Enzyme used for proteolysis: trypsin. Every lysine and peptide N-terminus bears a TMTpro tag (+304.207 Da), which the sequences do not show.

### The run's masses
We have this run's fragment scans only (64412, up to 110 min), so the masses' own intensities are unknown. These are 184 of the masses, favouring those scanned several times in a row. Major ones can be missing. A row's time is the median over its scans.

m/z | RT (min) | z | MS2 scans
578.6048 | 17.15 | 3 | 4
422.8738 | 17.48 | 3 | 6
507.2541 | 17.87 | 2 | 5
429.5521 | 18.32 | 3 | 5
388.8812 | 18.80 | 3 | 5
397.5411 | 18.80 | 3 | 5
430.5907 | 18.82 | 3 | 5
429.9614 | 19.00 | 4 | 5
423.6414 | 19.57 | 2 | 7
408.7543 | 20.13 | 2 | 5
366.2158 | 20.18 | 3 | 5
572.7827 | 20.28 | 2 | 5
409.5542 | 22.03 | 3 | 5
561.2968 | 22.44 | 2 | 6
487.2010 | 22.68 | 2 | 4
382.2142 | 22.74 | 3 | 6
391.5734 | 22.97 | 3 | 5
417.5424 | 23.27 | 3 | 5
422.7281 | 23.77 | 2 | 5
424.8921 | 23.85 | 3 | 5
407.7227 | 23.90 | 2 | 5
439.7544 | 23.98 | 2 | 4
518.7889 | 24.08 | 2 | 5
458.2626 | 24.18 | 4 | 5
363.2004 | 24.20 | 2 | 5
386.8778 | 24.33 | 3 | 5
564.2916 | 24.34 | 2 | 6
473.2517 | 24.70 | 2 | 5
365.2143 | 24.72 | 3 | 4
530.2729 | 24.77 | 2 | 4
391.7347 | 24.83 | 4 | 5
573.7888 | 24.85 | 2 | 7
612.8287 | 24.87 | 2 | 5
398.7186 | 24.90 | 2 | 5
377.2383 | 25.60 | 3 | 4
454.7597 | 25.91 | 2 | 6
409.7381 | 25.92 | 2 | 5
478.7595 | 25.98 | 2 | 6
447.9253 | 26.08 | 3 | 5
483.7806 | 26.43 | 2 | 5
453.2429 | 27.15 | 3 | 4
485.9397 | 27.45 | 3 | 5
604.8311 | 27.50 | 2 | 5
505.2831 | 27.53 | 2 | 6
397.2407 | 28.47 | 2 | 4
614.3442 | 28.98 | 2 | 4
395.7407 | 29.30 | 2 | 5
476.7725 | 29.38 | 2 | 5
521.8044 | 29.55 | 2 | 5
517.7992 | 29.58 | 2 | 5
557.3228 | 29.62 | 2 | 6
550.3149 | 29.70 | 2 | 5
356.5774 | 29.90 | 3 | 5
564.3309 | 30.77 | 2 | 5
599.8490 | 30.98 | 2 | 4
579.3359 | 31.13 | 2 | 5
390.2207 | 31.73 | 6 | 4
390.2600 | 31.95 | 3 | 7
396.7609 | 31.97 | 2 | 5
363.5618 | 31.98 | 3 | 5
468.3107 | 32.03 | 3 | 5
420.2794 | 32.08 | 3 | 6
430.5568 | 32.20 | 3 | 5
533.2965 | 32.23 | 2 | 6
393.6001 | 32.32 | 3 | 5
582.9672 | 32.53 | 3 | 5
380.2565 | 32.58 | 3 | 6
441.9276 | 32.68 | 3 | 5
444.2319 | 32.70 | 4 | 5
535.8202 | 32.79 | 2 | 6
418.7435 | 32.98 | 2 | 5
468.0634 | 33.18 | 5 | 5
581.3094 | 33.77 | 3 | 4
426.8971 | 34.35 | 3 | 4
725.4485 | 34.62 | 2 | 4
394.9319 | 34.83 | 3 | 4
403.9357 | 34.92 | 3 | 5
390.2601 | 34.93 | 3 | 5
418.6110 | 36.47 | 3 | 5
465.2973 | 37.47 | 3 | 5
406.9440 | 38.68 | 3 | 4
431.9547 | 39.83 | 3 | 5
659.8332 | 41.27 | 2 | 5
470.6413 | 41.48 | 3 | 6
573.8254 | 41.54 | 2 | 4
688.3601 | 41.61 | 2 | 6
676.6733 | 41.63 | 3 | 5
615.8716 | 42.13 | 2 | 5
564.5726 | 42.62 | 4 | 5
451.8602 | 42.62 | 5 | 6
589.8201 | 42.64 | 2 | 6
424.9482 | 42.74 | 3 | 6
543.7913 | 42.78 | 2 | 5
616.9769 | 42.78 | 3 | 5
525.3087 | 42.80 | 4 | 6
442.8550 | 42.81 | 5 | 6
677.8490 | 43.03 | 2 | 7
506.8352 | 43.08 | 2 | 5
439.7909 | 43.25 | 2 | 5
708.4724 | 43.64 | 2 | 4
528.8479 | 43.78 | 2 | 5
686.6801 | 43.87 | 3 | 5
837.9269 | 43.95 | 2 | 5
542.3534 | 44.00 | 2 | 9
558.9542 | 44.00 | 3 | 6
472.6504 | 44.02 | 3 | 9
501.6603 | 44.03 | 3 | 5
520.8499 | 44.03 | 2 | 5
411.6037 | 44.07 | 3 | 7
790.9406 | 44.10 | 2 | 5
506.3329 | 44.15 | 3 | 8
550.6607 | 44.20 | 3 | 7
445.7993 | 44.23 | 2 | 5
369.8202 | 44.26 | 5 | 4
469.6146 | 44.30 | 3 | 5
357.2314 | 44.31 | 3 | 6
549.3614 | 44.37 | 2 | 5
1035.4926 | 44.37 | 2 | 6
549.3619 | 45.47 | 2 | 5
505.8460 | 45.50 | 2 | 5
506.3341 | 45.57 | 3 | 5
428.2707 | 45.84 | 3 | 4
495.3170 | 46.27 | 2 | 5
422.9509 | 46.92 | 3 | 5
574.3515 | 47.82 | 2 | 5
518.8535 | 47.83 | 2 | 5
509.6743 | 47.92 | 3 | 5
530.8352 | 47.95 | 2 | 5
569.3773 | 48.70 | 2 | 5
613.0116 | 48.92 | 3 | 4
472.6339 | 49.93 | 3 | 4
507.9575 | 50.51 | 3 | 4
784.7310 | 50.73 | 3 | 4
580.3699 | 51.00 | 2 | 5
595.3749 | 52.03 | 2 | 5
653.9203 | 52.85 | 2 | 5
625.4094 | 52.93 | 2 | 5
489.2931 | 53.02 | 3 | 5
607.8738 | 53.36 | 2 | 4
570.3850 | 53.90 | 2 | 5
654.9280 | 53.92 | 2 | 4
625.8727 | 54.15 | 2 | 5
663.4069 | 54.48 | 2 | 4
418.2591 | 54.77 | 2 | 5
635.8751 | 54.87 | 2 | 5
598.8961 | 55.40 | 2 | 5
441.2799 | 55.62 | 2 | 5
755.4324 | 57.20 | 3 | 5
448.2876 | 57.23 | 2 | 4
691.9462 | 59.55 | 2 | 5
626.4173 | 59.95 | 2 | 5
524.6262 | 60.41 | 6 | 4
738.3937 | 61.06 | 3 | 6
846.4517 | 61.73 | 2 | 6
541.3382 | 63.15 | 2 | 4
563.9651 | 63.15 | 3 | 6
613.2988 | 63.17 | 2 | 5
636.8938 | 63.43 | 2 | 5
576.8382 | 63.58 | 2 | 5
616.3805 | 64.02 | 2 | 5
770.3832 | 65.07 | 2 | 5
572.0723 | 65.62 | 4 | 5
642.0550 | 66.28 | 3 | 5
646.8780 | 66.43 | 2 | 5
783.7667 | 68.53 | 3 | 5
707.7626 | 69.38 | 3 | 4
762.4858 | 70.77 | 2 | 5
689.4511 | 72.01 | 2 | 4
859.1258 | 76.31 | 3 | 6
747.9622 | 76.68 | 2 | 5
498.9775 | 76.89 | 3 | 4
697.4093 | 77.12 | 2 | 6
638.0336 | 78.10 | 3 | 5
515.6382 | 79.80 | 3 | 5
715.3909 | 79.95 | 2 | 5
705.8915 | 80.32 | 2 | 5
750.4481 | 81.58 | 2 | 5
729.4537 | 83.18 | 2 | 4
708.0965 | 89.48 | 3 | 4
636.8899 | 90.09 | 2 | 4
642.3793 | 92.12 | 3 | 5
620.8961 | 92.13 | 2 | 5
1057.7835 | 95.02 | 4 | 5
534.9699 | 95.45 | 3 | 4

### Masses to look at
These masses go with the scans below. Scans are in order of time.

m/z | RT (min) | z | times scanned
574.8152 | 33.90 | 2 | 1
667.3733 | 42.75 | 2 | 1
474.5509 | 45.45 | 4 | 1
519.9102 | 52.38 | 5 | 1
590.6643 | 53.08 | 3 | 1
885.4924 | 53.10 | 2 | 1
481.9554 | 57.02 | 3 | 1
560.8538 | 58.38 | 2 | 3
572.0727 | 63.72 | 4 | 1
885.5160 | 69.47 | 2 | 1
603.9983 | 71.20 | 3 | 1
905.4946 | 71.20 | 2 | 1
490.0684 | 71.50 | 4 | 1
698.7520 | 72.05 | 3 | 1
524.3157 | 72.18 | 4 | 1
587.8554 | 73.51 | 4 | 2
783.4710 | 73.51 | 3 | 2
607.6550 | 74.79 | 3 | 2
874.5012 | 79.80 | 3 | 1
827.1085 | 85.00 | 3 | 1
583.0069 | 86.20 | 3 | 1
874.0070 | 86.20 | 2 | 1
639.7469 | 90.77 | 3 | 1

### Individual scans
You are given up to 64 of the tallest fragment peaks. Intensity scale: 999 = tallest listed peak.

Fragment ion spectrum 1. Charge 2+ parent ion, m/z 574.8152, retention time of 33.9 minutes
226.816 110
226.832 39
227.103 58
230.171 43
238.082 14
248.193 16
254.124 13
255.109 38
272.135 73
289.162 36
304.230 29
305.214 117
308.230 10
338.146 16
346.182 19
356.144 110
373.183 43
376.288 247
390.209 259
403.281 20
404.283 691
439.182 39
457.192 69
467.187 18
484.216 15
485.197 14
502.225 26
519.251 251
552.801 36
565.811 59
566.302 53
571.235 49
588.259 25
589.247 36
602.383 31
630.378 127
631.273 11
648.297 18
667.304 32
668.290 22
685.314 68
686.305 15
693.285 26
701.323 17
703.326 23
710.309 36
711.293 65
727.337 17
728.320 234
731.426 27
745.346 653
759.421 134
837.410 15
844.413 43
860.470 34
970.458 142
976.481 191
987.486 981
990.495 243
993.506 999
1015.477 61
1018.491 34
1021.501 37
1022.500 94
Fragment ions:
ion	m/z
y2+ +NR	289.162
y3+ +T	390.209
y4+ +E	519.251
y5+ +E	648.297
y6+ +P	745.346
b1+ +V	404.283
b3+ +PE	630.378
b4+ +E	759.421
b5+ +T	860.470
y2-NH3+	272.135
y4-NH3+	502.225
y5-NH3+	631.273
y6-H2O+	727.337
y6-NH3+	728.320
a1+	376.288
a3+	602.383
a4+	731.426
precursor-H2O++	565.811
precursor-NH3++	566.302
internal-PE	227.103
internal-PEE	356.144
internal-PEET	457.192
internal-PEETN	571.235
whole tag	305.214
Candidate: VPEETNR - very high

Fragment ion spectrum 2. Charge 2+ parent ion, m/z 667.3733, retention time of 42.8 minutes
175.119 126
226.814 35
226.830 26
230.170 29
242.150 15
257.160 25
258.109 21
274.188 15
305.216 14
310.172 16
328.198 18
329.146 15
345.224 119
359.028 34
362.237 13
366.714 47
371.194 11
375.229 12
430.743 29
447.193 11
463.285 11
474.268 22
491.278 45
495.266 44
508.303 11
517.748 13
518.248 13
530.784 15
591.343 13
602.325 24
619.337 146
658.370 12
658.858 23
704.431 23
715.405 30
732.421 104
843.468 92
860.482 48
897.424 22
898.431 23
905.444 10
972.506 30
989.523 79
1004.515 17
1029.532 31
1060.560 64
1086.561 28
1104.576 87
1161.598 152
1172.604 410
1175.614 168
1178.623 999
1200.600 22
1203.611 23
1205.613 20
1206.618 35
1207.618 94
Fragment ions:
ion	m/z
y1+ +R	175.119
y2+ +V	274.188
y3+ +A	345.224
y4+ +E	474.268
y5+ +Q	602.325
y6+ +L	715.405
y7+ +Q	843.468
y8+ +E	972.506
b1+ +G	362.237
b2+ +E	491.278
b3+ +Q	619.337
b4+ +L	732.421
b5+ +Q	860.482
b6+ +E	989.523
b7+ +A	1060.560
y2-NH3+	257.160
y3-NH3+	328.198
a2+	463.285
a3+	591.343
a4+	704.431
precursor-H2O++	658.370
precursor-NH3++	658.858
internal-QEA	329.146
internal-EQL	371.194
whole tag	305.216
Candidate: GEQLQEAVR - very high

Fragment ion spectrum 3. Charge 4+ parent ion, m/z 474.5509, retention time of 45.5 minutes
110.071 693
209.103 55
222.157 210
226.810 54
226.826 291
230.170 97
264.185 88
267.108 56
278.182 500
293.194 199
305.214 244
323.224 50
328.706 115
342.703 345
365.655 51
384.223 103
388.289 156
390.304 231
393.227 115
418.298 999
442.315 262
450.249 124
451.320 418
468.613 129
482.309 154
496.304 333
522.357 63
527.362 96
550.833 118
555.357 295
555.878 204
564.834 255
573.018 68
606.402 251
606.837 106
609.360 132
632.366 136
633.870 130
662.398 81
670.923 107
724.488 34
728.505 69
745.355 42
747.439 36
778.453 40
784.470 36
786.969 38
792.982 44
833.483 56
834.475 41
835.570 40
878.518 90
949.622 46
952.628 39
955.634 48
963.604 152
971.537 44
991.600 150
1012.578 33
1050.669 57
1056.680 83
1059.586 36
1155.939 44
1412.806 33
Fragment ions:
ion	m/z
y1+ +K	451.320
y2++ +K	442.315
y4++ +NL	555.878
y5++ +T	606.402
y6++ +E	670.923
b1+ +I	418.298
b2+ +H	555.357
b2++	278.182
b3++ +E	342.703
b4++ +T	393.227
b5++ +N	450.249
b6+ +L	1012.578
b4-H2O++	384.223
a1+	390.304
a2+	527.362
internal-HE	267.108
immonium H	110.071
whole tag	305.214
Candidate: IHETNLKK - very high

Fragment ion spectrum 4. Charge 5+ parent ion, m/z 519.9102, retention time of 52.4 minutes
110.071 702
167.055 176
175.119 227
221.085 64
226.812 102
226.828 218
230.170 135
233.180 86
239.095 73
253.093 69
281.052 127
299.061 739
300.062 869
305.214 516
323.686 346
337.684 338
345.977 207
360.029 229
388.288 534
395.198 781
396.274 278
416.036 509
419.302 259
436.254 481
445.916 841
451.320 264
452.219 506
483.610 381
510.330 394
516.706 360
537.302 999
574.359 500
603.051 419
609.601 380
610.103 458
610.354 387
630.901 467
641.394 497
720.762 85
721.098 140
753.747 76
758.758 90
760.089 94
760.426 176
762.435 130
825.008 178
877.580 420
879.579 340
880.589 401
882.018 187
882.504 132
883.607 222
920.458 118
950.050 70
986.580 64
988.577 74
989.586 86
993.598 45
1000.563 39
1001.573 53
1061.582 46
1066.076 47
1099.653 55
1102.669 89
Fragment ions:
ion	m/z
y1+ +R	175.119
y4++ +AIK	396.274
y6++ +VE	510.330
y7++ +Q	574.359
y8++ +L	630.901
y10+++ +NK	603.051
y11+++ +D	641.394
y13+++ +TH	720.762
b1+ +M	436.254
b2+ +T	537.302
b3++ +H	337.684
b4++ +D	395.198
b5++ +N	452.219
b6+++ +K	445.916
b7+++ +L	483.610
internal-HD	253.093
immonium H	110.071
whole tag	305.214
y13+++ iso1	721.098
Candidate: MTHDNKLQVEAIKR - very high

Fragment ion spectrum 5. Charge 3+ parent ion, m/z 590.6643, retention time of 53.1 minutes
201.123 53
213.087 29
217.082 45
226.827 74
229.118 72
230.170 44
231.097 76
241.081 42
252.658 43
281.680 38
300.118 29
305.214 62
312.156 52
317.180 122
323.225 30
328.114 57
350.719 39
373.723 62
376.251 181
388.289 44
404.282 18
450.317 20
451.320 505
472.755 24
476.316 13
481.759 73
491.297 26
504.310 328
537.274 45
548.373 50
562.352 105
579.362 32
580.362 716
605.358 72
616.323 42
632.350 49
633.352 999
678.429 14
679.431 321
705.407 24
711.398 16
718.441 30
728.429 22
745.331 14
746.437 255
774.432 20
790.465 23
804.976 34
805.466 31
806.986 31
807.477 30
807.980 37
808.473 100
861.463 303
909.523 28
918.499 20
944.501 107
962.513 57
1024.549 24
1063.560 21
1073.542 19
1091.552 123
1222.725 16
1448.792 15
Fragment ions:
ion	m/z
y1+ +K	451.320
y2+ +E	580.362
y3+ +V	679.431
y4+ +E	808.473
y5+ +T	909.523
y6+ +D	1024.549
b1+ +A	376.251
b2+ +Q	504.310
b3+ +E	633.352
b4+ +I	746.437
b5+ +D	861.463
b6+ +T	962.513
b7+ +E	1091.552
y2-H2O+	562.352
y2-H2O++	281.680
y4-H2O+	790.465
b3-NH3+	616.323
b4-H2O+	728.429
b6-H2O+	944.501
b7-H2O+	1073.542
a2+	476.316
a3+	605.358
a4+	718.441
a7+	1063.560
internal-ID-CO	201.123
internal-TE-H2O	213.087
internal-DT	217.082
internal-ID	229.118
internal-TE	231.097
whole tag	305.214
Candidate: AQEIDTEVEK - very high

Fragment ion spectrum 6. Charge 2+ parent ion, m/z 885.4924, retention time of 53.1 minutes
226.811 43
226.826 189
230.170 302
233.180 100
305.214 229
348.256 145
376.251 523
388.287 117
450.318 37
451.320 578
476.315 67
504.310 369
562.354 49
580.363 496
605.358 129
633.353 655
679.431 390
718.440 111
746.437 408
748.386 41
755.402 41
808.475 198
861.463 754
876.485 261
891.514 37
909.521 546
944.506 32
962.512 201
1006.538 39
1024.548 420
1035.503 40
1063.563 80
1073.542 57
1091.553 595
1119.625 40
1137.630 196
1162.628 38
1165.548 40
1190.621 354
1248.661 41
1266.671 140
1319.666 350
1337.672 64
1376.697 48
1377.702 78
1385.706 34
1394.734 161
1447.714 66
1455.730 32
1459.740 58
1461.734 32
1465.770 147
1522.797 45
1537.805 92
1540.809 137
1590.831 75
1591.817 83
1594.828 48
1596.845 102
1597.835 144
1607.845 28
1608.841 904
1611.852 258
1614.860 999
Same neutral mass as scan 5, at another charge and at about the same time. The peaks in common include that scan's b6+, b7+, y1+, y2+, y3+, y4+, y5+ and y6+.
Fragment ions:
ion	m/z
y1+ +K	451.320
y2+ +E	580.363
y3+ +V	679.431
y4+ +E	808.475
y5+ +T	909.521
y6+ +D	1024.548
y7+ +I	1137.630
y8+ +E	1266.671
y9+ +Q	1394.734
b1+ +A	376.251
b2+ +Q	504.310
b3+ +E	633.353
b4+ +I	746.437
b5+ +D	861.463
b6+ +T	962.512
b7+ +E	1091.553
b8+ +V	1190.621
b9+ +E	1319.666
y2-H2O+	562.354
y5-H2O+	891.514
y6-H2O+	1006.538
y7-H2O+	1119.625
y8-H2O+	1248.661
y9-NH3+	1377.702
b6-H2O+	944.506
b7-H2O+	1073.542
a1+	348.256
a2+	476.315
a3+	605.358
a4+	718.440
a7+	1063.563
a8+	1162.628
precursor-H2O++	876.485
whole tag	305.214
Candidate: AQEIDTEVEK - very high

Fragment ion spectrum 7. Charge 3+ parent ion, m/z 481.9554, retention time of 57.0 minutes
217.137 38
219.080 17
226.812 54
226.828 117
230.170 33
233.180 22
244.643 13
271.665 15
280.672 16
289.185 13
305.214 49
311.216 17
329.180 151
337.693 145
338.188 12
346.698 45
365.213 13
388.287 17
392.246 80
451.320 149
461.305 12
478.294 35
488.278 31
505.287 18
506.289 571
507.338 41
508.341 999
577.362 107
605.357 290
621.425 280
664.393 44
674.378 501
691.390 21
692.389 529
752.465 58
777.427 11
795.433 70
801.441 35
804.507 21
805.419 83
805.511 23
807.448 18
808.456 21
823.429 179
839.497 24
Fragment ions:
ion	m/z
y1+ +K	451.320
y2+ +G	508.341
y3+ +L	621.425
y3++	311.216
y4+ +M	752.465
y5+ +S	839.497
b1+ +S	392.246
b2+ +N	506.289
b3+ +V	605.357
b4+ +S	692.389
b5+ +M	823.429
b2-H2O+	488.278
b4-H2O+	674.378
b5-H2O+	805.419
a2+	478.294
a3+	577.362
a4+	664.393
a5+	795.433
internal-SM	219.080
whole tag	305.214
Candidate: SNVSMLGK - very high

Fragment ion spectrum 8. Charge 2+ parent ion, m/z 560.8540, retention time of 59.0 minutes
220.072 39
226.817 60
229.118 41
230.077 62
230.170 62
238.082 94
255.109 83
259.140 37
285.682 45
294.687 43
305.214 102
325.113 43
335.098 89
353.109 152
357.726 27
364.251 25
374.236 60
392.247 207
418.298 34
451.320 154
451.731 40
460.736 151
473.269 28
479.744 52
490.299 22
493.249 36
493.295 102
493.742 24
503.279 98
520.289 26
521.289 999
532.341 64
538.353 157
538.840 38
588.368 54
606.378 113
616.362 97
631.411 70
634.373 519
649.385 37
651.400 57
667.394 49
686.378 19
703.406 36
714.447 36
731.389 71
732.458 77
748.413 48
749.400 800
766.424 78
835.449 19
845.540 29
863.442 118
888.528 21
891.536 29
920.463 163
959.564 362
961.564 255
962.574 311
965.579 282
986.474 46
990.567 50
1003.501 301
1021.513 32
Fragment ions:
ion	m/z
y4+	490.299
y6+ +NV	703.406
b1+ +L	418.298
b2+ +N	532.341
b3+ +V	631.411
b4+ +T	732.458
b5+ +L	845.540
y2-NH3+	259.140
y4-NH3+	473.269
y6-NH3+	686.378
b4-H2O+	714.447
whole tag	305.214
Candidate: LNVTLTR - high

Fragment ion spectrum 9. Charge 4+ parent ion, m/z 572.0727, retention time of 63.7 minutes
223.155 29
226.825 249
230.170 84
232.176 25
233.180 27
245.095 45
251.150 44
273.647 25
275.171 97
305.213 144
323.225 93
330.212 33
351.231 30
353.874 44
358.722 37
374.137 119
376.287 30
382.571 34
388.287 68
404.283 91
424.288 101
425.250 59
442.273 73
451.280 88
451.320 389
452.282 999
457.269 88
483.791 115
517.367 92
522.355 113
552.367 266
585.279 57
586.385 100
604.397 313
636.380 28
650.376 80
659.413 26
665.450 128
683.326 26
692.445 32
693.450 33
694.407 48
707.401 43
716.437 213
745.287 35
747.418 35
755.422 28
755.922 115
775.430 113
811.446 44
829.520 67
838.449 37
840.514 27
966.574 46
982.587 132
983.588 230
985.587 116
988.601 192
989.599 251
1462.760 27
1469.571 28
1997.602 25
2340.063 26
Fragment ions:
ion	m/z
y1+ +K	451.320
y2+ +A	522.355
y3+ +H	659.413
y3++	330.212
y4+ +G	716.437
y4++	358.722
y5+ +L	829.520
y6+ +H	966.574
y6++	483.791
y9++ +GYL	650.376
y10++ +N	707.401
y11++ +P	755.922
b1+ +F	452.282
b4+ +PPE	775.430
y11-NH3++	747.418
y12-H2O++	811.446
a1+	424.288
whole tag	305.213
Candidate: FPPEPNGYLHLGHAK - low or FPPEPNGYLHIGHAK - low

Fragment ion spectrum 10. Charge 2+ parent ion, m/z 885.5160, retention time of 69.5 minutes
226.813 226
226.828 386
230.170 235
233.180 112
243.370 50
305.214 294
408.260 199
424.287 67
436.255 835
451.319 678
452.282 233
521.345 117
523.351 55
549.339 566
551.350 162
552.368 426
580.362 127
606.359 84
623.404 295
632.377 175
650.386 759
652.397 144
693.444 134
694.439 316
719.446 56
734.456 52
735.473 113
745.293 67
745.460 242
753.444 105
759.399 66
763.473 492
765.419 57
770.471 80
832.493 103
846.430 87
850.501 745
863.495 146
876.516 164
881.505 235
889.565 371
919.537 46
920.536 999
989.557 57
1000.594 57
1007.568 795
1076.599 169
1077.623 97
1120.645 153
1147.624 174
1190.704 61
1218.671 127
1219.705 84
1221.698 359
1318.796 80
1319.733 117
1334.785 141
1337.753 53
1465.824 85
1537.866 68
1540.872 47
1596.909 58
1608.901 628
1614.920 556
Fragment ions:
ion	m/z
y1+ +K	451.319
y2+ +T	552.368
y3+ +A	623.404
y4+ +A	694.439
y6+ +PE	920.536
y7+ +S	1007.568
y8+ +I	1120.645
y9+ +T	1221.698
y10+ +I	1334.785
b1+ +M	436.255
b2+ +I	549.339
b3+ +T	650.386
b4+ +I	763.473
b5+ +S	850.501
b7+ +PE	1076.599
b8+ +A	1147.624
b9+ +A	1218.671
y7-H2O+	989.557
b3-H2O+	632.377
b4-H2O+	745.460
b5-H2O+	832.493
a1+	408.260
a2+	521.345
a4+	735.473
precursor-H2O++	876.516
whole tag	305.214
Candidate: MITISPEAATK - very high

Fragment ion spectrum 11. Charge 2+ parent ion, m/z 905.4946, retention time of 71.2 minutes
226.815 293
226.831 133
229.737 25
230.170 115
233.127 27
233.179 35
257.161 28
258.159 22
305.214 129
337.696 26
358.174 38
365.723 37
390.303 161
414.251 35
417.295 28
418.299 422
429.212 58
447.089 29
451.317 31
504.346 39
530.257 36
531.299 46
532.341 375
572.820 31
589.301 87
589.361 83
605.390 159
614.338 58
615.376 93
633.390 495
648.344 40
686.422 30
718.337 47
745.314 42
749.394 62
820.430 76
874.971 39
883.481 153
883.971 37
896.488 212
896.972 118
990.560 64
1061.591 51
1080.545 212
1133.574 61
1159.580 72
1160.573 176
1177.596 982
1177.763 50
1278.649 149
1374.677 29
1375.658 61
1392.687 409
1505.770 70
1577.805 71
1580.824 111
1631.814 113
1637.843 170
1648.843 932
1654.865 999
Fragment ions:
ion	m/z
y5+	648.344
y6+ +T	749.394
y7+ +A	820.430
y9+ +PY	1080.545
y10+ +P	1177.596
y10++	589.301
y11+ +T	1278.649
y12+ +N	1392.687
b1+ +L	418.299
b2+ +N	532.341
b3+ +T	633.390
b6+ +PPY	990.560
b7+ +A	1061.591
y2-NH3+	257.161
y10-H2O+	1159.580
y10-NH3+	1160.573
y12-H2O+	1374.677
y12-NH3+	1375.658
b3-H2O+	615.376
a1+	390.303
a2+	504.346
a3+	605.390
precursor-H2O++	896.488
precursor-NH3++	896.972
internal-PPY	358.174
internal-PPYA	429.212
internal-PPYAT	530.257
whole tag	305.214
Candidate: LNTPPYATTSWVR - very high

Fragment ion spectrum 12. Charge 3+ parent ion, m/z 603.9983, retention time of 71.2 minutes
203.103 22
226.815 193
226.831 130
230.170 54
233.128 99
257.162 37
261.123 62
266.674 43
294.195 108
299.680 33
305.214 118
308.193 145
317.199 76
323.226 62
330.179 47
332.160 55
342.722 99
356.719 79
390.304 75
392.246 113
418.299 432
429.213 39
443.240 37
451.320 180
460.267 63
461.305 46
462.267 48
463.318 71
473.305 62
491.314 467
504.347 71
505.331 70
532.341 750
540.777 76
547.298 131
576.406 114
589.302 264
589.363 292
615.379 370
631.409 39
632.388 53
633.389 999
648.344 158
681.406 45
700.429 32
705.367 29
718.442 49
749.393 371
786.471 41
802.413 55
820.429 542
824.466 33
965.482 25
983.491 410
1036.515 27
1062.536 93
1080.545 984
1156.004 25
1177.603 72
The same neutral mass as scan 11, in a different charge state and at about the same time. Shared peaks include scan 11's b2+, b3+, y5+, y6+, y7+, y9+, y10+ and y10++.
Fragment ions:
ion	m/z
y3+ +WVR	460.267
y4+ +S	547.298
y5+ +T	648.344
y6+ +T	749.393
y7+ +A	820.429
y8+ +Y	983.491
y9+ +P	1080.545
y9++	540.777
y10+ +P	1177.603
y10++	589.302
b1+ +L	418.299
b2+ +N	532.341
b3+ +T	633.389
y2-NH3+	257.162
y3-NH3+	443.240
y7-H2O+	802.413
y8-H2O+	965.482
y9-H2O+	1062.536
b3-H2O+	615.379
a1+	390.304
a2+	504.347
internal-TT	203.103
internal-PY-CO	233.128
internal-PY	261.123
internal-PYA	332.160
internal-PPYA	429.213
whole tag	305.214
Candidate: LNTPPYATTSWVR - very high

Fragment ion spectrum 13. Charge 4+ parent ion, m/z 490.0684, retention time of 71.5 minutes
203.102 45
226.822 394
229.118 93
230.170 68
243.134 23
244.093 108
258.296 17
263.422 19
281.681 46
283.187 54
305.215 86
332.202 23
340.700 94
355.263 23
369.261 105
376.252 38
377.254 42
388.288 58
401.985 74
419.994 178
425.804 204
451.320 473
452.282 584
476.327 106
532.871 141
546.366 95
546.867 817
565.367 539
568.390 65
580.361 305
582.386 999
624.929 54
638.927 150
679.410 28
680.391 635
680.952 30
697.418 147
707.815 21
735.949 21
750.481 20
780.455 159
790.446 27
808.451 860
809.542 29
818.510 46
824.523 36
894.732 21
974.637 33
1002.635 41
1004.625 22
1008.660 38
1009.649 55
Fragment ions:
ion	m/z
y1+ +K	451.320
y2+ +E	580.361
b1++ +K	369.261
b2++ +L	425.804
b4++ +EL	546.867
b5++ +A	582.386
b6++ +L	638.927
y2-H2O++	281.681
y3-H2O++	332.202
whole tag	305.215
Candidate: KLELALTEK - very high

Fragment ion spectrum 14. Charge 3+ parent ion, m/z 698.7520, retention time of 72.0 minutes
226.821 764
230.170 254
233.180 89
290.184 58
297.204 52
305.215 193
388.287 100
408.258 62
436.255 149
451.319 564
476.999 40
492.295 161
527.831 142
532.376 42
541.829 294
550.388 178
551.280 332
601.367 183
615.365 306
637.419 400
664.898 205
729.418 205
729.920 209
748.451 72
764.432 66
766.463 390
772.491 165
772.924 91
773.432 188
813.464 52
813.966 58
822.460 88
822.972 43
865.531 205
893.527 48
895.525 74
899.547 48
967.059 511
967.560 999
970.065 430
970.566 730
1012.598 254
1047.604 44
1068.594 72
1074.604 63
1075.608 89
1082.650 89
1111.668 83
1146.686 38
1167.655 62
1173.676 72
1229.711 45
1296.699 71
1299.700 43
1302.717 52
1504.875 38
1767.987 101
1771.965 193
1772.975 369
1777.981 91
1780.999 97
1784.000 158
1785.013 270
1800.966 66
Fragment ions:
ion	m/z
y1+ +K	451.319
y2+ +V	550.388
y3+ +S	637.419
y4+ +E	766.463
y5+ +V	865.531
y6+ +F	1012.598
y7+ +V	1111.668
y8++ +K	772.491
b1+ +M	436.255
b2+ +D	551.280
b3++ +K	492.295
b4+ +V	1082.650
b4++	541.829
b5+ +F	1229.711
b5++	615.365
b6++ +V	664.898
b7++ +E	729.418
y2-H2O+	532.376
y4-H2O+	748.451
b9-H2O++	813.464
a1+	408.258
whole tag	305.215
b7++ iso1	729.920
b9-H2O++ iso1	813.966
Candidate: MDKVFVESVK - very high

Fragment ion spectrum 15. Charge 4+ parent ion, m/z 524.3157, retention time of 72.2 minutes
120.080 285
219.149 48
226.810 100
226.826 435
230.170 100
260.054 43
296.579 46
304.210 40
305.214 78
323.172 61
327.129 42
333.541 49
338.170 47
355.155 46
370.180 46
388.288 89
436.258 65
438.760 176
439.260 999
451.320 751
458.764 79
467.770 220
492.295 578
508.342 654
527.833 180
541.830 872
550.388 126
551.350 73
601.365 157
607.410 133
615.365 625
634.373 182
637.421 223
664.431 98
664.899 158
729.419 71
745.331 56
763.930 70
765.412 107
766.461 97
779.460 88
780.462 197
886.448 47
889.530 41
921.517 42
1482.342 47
Same neutral mass as scan 14, in a different charge state and at about the same time. Shared peaks include scan 14's b4++, b5++, b6++, b7++, y1+, y2+, y3+ and y4+.
Fragment ions:
ion	m/z
y1+ +K	451.320
y2+ +V	550.388
y3+ +S	637.421
y4+ +E	766.461
b1+ +M	436.258
b3++ +DK	492.295
b4++ +V	541.830
b5++ +F	615.365
b6++ +V	664.899
b7++ +E	729.419
b8-H2O++	763.930
immonium F	120.080
whole tag	305.214
Candidate: MDKVFVESVK - very high

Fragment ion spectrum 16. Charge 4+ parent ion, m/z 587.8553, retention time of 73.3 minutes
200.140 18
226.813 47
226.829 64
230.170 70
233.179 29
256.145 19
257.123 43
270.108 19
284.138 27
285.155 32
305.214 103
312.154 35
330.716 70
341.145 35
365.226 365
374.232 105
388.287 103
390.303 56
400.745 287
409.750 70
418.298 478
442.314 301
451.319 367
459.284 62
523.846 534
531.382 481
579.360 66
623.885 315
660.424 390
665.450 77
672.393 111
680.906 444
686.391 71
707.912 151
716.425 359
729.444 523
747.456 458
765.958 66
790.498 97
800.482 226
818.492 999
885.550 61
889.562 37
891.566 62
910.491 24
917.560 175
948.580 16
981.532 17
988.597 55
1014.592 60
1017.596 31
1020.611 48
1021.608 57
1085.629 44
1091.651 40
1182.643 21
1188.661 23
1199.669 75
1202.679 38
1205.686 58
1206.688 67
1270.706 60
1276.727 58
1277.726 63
Fragment ions:
ion	m/z
y1+ +K	451.319
y2++ +K	442.314
y3++ +Y	523.846
y5++ +AE	623.885
y6++ +N	680.906
y7++ +A	716.425
y8++ +V	765.958
b1+ +L	418.298
b2+ +I	531.382
b3+ +E	660.424
b4+ +S	747.456
b5+ +A	818.492
b6+ +V	917.560
b7+ +A	988.597
y4-H2O++	579.360
y6-NH3++	672.393
y7-NH3++	707.912
b4-H2O+	729.444
b5-H2O+	800.482
a1+	390.303
a5+	790.498
a6+	889.562
internal-ANA	257.123
internal-VAN	285.155
whole tag	305.214
Candidate: LIESAVANAEYKK - very high

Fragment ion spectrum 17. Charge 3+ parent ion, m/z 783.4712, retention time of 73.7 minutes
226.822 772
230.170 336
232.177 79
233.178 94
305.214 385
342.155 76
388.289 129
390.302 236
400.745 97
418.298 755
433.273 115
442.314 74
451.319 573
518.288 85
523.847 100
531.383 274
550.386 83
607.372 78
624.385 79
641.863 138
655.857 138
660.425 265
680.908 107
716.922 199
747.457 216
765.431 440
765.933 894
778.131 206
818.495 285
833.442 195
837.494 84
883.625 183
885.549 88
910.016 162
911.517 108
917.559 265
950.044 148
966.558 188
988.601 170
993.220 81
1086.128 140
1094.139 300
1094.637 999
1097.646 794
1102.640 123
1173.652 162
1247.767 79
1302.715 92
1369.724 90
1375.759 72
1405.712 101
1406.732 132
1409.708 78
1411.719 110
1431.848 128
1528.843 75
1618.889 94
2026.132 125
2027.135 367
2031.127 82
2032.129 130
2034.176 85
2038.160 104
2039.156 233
The same neutral mass as scan 16, at another charge and at about the same time. Recurring here: scan 16's b4+, b5+, b6+, b7+, y1+, y2++, y3++ and y6++.
Fragment ions:
ion	m/z
y1+ +K	451.319
y2+ +K	883.625
y2++	442.314
y3++ +Y	523.847
y6++ +NAE	680.908
y7+ +A	1431.848
b1+ +L	418.298
b2+ +I	531.383
b3+ +E	660.425
b4+ +S	747.457
b5+ +A	818.495
b6+ +V	917.559
b7+ +A	988.601
b8+ +N	1102.640
b10+ +AE	1302.715
a1+	390.302
whole tag	305.214
Candidate: LIESAVANAEYKK - very high

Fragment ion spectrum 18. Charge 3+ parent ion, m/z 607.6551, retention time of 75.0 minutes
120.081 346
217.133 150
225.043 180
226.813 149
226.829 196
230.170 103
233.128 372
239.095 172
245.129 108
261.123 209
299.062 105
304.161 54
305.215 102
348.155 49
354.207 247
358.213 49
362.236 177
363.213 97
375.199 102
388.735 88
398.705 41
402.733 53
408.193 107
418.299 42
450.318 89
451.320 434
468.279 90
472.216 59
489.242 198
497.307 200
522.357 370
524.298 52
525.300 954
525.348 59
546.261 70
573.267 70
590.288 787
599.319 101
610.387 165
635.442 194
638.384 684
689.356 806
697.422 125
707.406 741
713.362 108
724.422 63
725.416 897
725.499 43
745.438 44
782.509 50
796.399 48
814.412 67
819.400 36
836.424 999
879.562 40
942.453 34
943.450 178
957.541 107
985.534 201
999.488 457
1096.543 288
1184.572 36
Fragment ions:
ion	m/z
y2+ +ER	304.161
y3+ +A	375.199
y4+ +N	489.242
y5+ +T	590.288
y6+ +V	689.356
y7+ +F	836.424
y8+ +Y	999.488
y9+ +P	1096.543
b1+ +G	362.236
b2+ +Y	525.300
b3+ +L	638.384
b4+ +S	725.416
b6+ +PY	985.534
y4-NH3+	472.216
y5-NH3+	573.267
y7-NH3+	819.400
b4-H2O+	707.406
a2+	497.307
a3+	610.387
a4+	697.422
a6+	957.541
internal-PY-CO	233.128
internal-PY	261.123
internal-SPY	348.155
internal-PYF	408.193
immonium F	120.081
whole tag	305.215
Candidate: GYLSPYFVTNAER - very high
Probably co-isolated: YMNTEPFLAK (3+, m/z 608.01): y1+ 451.320, y2+ 522.357, b2+ 599.319, y3+ 635.442, b3+ 713.362, y4+ 782.509, b4+ 814.412, y5+ 879.562, b5+ 943.450

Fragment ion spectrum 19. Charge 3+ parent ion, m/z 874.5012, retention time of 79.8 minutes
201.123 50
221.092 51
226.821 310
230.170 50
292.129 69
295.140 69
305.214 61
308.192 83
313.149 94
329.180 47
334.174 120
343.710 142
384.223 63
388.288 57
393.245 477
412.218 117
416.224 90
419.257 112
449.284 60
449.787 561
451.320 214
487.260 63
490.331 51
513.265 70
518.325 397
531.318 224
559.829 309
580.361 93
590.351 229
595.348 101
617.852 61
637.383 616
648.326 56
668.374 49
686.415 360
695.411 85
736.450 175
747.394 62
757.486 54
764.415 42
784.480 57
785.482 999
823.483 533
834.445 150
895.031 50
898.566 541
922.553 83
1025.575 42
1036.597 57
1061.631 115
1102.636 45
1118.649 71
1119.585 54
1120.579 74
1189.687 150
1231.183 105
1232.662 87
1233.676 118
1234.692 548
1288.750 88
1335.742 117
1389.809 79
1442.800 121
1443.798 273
Fragment ions:
ion	m/z
y4+	416.224
y5+ +A	487.260
y8+ +AYI	834.445
y11+ +GLD	1119.585
y12+ +L	1232.662
y14+ +PI	1442.800
b3+ +DNN	648.326
b4+ +V	747.394
b5++ +K	590.351
b7-H2O++	686.415
whole tag	305.214
y11+ iso1	1120.579
y12+ iso1	1233.676
Candidate: DNNVKPILGLDAYIAPGSR - low or DNNVKPILGLDAYLAPGSR - very low
Probably co-isolated: NVPAVIYGAVTPTNVSVGEK (3+, m/z 875.17): y1+ 451.320, b2+ 518.325, y2+ 580.361, y3+ 637.383, y4+ 736.450, b5+ 785.482, y5+ 823.483, b6+ 898.566, y6+ 922.553, y7+ 1036.597, b7+ 1061.631, b8+ 1118.649, b9+ 1189.687, y9+ 1234.692, b10+ 1288.750, y10+ 1335.742, b11+ 1389.809

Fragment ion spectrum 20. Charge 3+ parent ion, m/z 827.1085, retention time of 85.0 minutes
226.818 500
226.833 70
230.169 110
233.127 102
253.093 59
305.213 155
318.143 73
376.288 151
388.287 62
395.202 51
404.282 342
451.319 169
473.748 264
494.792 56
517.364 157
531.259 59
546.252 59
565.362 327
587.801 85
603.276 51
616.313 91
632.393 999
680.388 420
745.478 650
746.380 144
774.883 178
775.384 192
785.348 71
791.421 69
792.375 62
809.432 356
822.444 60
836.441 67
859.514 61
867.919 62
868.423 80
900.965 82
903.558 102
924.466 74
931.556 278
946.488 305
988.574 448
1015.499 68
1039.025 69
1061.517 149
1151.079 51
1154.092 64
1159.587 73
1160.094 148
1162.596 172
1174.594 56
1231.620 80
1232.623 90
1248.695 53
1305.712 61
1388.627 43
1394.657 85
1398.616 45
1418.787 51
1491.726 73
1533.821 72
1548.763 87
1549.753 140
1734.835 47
Fragment ions:
ion	m/z
y1+ +K	451.319
y2+ +N	565.362
y3+ +D	680.388
y4+ +E	809.432
y5+ +H	946.488
y5++	473.748
y6+ +D	1061.517
y6++	531.259
y7+ +L	1174.594
y7++	587.801
y8+ +G	1231.620
y8++	616.313
y10+ +PY	1491.726
y10++	746.380
y11+ +G	1548.763
y11++	774.883
y12+ +W	1734.835
y12++	867.919
y13++ +I	924.466
b1+ +V	404.282
b2+ +L	517.364
b3+ +D	632.393
b4+ +I	745.478
b5+ +W	931.556
b6+ +G	988.574
b8+ +PY	1248.695
b9+ +G	1305.712
b10+ +L	1418.787
b11+ +D	1533.821
y4-H2O+	791.421
a1+	376.288
a5+	903.558
internal-DH	253.093
internal-GPY	318.143
internal-PYGLD	546.252
whole tag	305.213
y11++ iso1	775.384
y12++ iso1	868.423
y8+ iso1	1232.623
Candidate: VLDIWGPYGLDHEDNK - very high

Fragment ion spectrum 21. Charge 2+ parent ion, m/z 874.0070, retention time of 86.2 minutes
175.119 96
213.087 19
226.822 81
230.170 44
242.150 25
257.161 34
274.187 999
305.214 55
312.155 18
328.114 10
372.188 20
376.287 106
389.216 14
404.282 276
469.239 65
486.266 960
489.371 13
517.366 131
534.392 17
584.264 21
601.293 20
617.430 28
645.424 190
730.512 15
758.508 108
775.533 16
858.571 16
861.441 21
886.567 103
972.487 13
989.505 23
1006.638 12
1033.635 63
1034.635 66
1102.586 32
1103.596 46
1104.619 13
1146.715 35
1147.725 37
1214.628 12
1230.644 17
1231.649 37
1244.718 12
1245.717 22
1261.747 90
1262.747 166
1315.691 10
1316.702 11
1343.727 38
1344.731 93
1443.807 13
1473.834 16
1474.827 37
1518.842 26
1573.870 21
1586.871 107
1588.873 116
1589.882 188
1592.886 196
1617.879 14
Fragment ions:
ion	m/z
y1+ +R	175.119
y2+ +V	274.187
y3+ +D	389.216
y4+ +P	486.266
y5+ +D	601.293
y7+ +FI	861.441
y8+ +Q	989.505
y9+ +L	1102.586
y10+ +Q	1230.644
y11+ +L	1343.727
b1+ +V	404.282
b2+ +L	517.366
b3+ +Q	645.424
b4+ +L	758.508
b5+ +Q	886.567
b6+ +F	1033.635
b7+ +I	1146.715
b8+ +D	1261.747
b10+ +PD	1473.834
y2-NH3+	257.161
y3-NH3+	372.188
y4-NH3+	469.239
y5-NH3+	584.264
b8-NH3+	1244.718
a1+	376.287
a2+	489.371
a3+	617.430
a4+	730.512
a5+	858.571
internal-DP	213.087
internal-LQ	242.150
internal-PDV	312.155
internal-DPD	328.114
whole tag	305.214
b6+ iso1	1034.635
b7+ iso1	1147.725
Candidate: VLQLQFIDPDVR - very high

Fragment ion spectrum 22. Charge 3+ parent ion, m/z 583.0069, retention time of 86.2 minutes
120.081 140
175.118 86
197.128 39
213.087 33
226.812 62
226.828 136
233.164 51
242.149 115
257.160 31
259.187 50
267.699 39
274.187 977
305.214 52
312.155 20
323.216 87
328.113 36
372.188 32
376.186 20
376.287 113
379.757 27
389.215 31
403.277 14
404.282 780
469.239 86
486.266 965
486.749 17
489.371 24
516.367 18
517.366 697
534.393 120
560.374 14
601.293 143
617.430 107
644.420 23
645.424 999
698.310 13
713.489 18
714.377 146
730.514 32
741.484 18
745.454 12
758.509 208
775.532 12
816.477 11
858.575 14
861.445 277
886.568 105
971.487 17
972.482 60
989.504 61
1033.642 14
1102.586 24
Same neutral mass as scan 21, in a different charge state and at about the same time. The peaks in common include that scan's y1+, y2+, y3+, y4+, y5+, y7+, y8+ and y9+.
Fragment ions:
ion	m/z
y1+ +R	175.118
y2+ +V	274.187
y3+ +D	389.215
y4+ +P	486.266
y5+ +D	601.293
y6+ +I	714.377
y7+ +F	861.445
y8+ +Q	989.504
y9+ +L	1102.586
b1+ +V	404.282
b2+ +L	517.366
b3+ +Q	645.424
b4+ +L	758.509
b5+ +Q	886.568
b6+ +F	1033.642
y2-NH3+	257.160
y3-NH3+	372.188
y4-NH3+	469.239
y8-H2O+	971.487
y8-NH3+	972.482
b4-NH3+	741.484
a1+	376.287
a2+	489.371
a3+	617.430
a4+	730.514
a5+	858.575
internal-DP	213.087
internal-LQ	242.149
internal-PDV	312.155
internal-DPD	328.113
internal-FID	376.186
immonium F	120.081
whole tag	305.214
Candidate: VLQLQFIDPDVR - very high

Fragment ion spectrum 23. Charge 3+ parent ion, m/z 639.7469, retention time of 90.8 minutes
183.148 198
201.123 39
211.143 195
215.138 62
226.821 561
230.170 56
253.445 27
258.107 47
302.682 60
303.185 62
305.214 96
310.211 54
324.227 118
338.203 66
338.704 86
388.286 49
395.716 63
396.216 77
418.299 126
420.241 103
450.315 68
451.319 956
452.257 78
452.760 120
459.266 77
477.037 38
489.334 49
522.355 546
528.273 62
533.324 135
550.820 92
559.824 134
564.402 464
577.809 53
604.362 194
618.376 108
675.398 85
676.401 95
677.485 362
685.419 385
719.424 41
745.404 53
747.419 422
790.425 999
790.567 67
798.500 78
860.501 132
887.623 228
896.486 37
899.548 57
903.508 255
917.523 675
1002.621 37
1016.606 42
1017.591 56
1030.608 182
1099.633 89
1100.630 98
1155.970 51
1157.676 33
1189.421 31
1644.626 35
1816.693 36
Fragment ions:
ion	m/z
y1+ +K	451.319
y2+ +I	564.402
y3+ +I	677.485
y4+ +I	790.567
y5+ +P	887.623
b1+ +I	418.299
b2+ +A	489.334
b3+ +E	618.376
b4+ +Q[Deamidated]	747.419
b5+ +I	860.501
b6+ +G	917.523
b7+ +L	1030.608
a4+	719.424
internal-LPI	324.227
whole tag	305.214
Candidate: IAEQ[Deamidated]IGLPIIIK - very high

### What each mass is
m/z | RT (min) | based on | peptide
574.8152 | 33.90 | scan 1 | VPEETNR
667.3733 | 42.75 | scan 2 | GEQLQEAVR
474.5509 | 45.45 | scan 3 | IHETNLKK
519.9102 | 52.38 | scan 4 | MTHDNKLQVEAIKR
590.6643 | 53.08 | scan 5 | AQEIDTEVEK
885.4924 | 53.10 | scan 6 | AQEIDTEVEK
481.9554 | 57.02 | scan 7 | SNVSMLGK
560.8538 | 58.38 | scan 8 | LNVTLTR
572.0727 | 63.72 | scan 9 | FPPEPNGYLHLGHAK (I or L uncertain)
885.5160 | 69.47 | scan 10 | MITISPEAATK
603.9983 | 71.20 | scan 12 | LNTPPYATTSWVR
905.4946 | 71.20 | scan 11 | LNTPPYATTSWVR
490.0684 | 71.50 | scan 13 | KLELALTEK
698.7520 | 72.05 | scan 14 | MDKVFVESVK
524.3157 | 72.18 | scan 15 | MDKVFVESVK
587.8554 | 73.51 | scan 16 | LIESAVANAEYKK
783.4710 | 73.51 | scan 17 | LIESAVANAEYKK
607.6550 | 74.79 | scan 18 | GYLSPYFVTNAER
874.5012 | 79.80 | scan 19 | DNNVKPILGLDAYIAPGSR (I or L uncertain)
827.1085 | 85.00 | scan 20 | VLDIWGPYGLDHEDNK
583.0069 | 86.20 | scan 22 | VLQLQFIDPDVR
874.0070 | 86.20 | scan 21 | VLQLQFIDPDVR
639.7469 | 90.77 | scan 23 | IAEQ[Deamidated]IGLPIIIK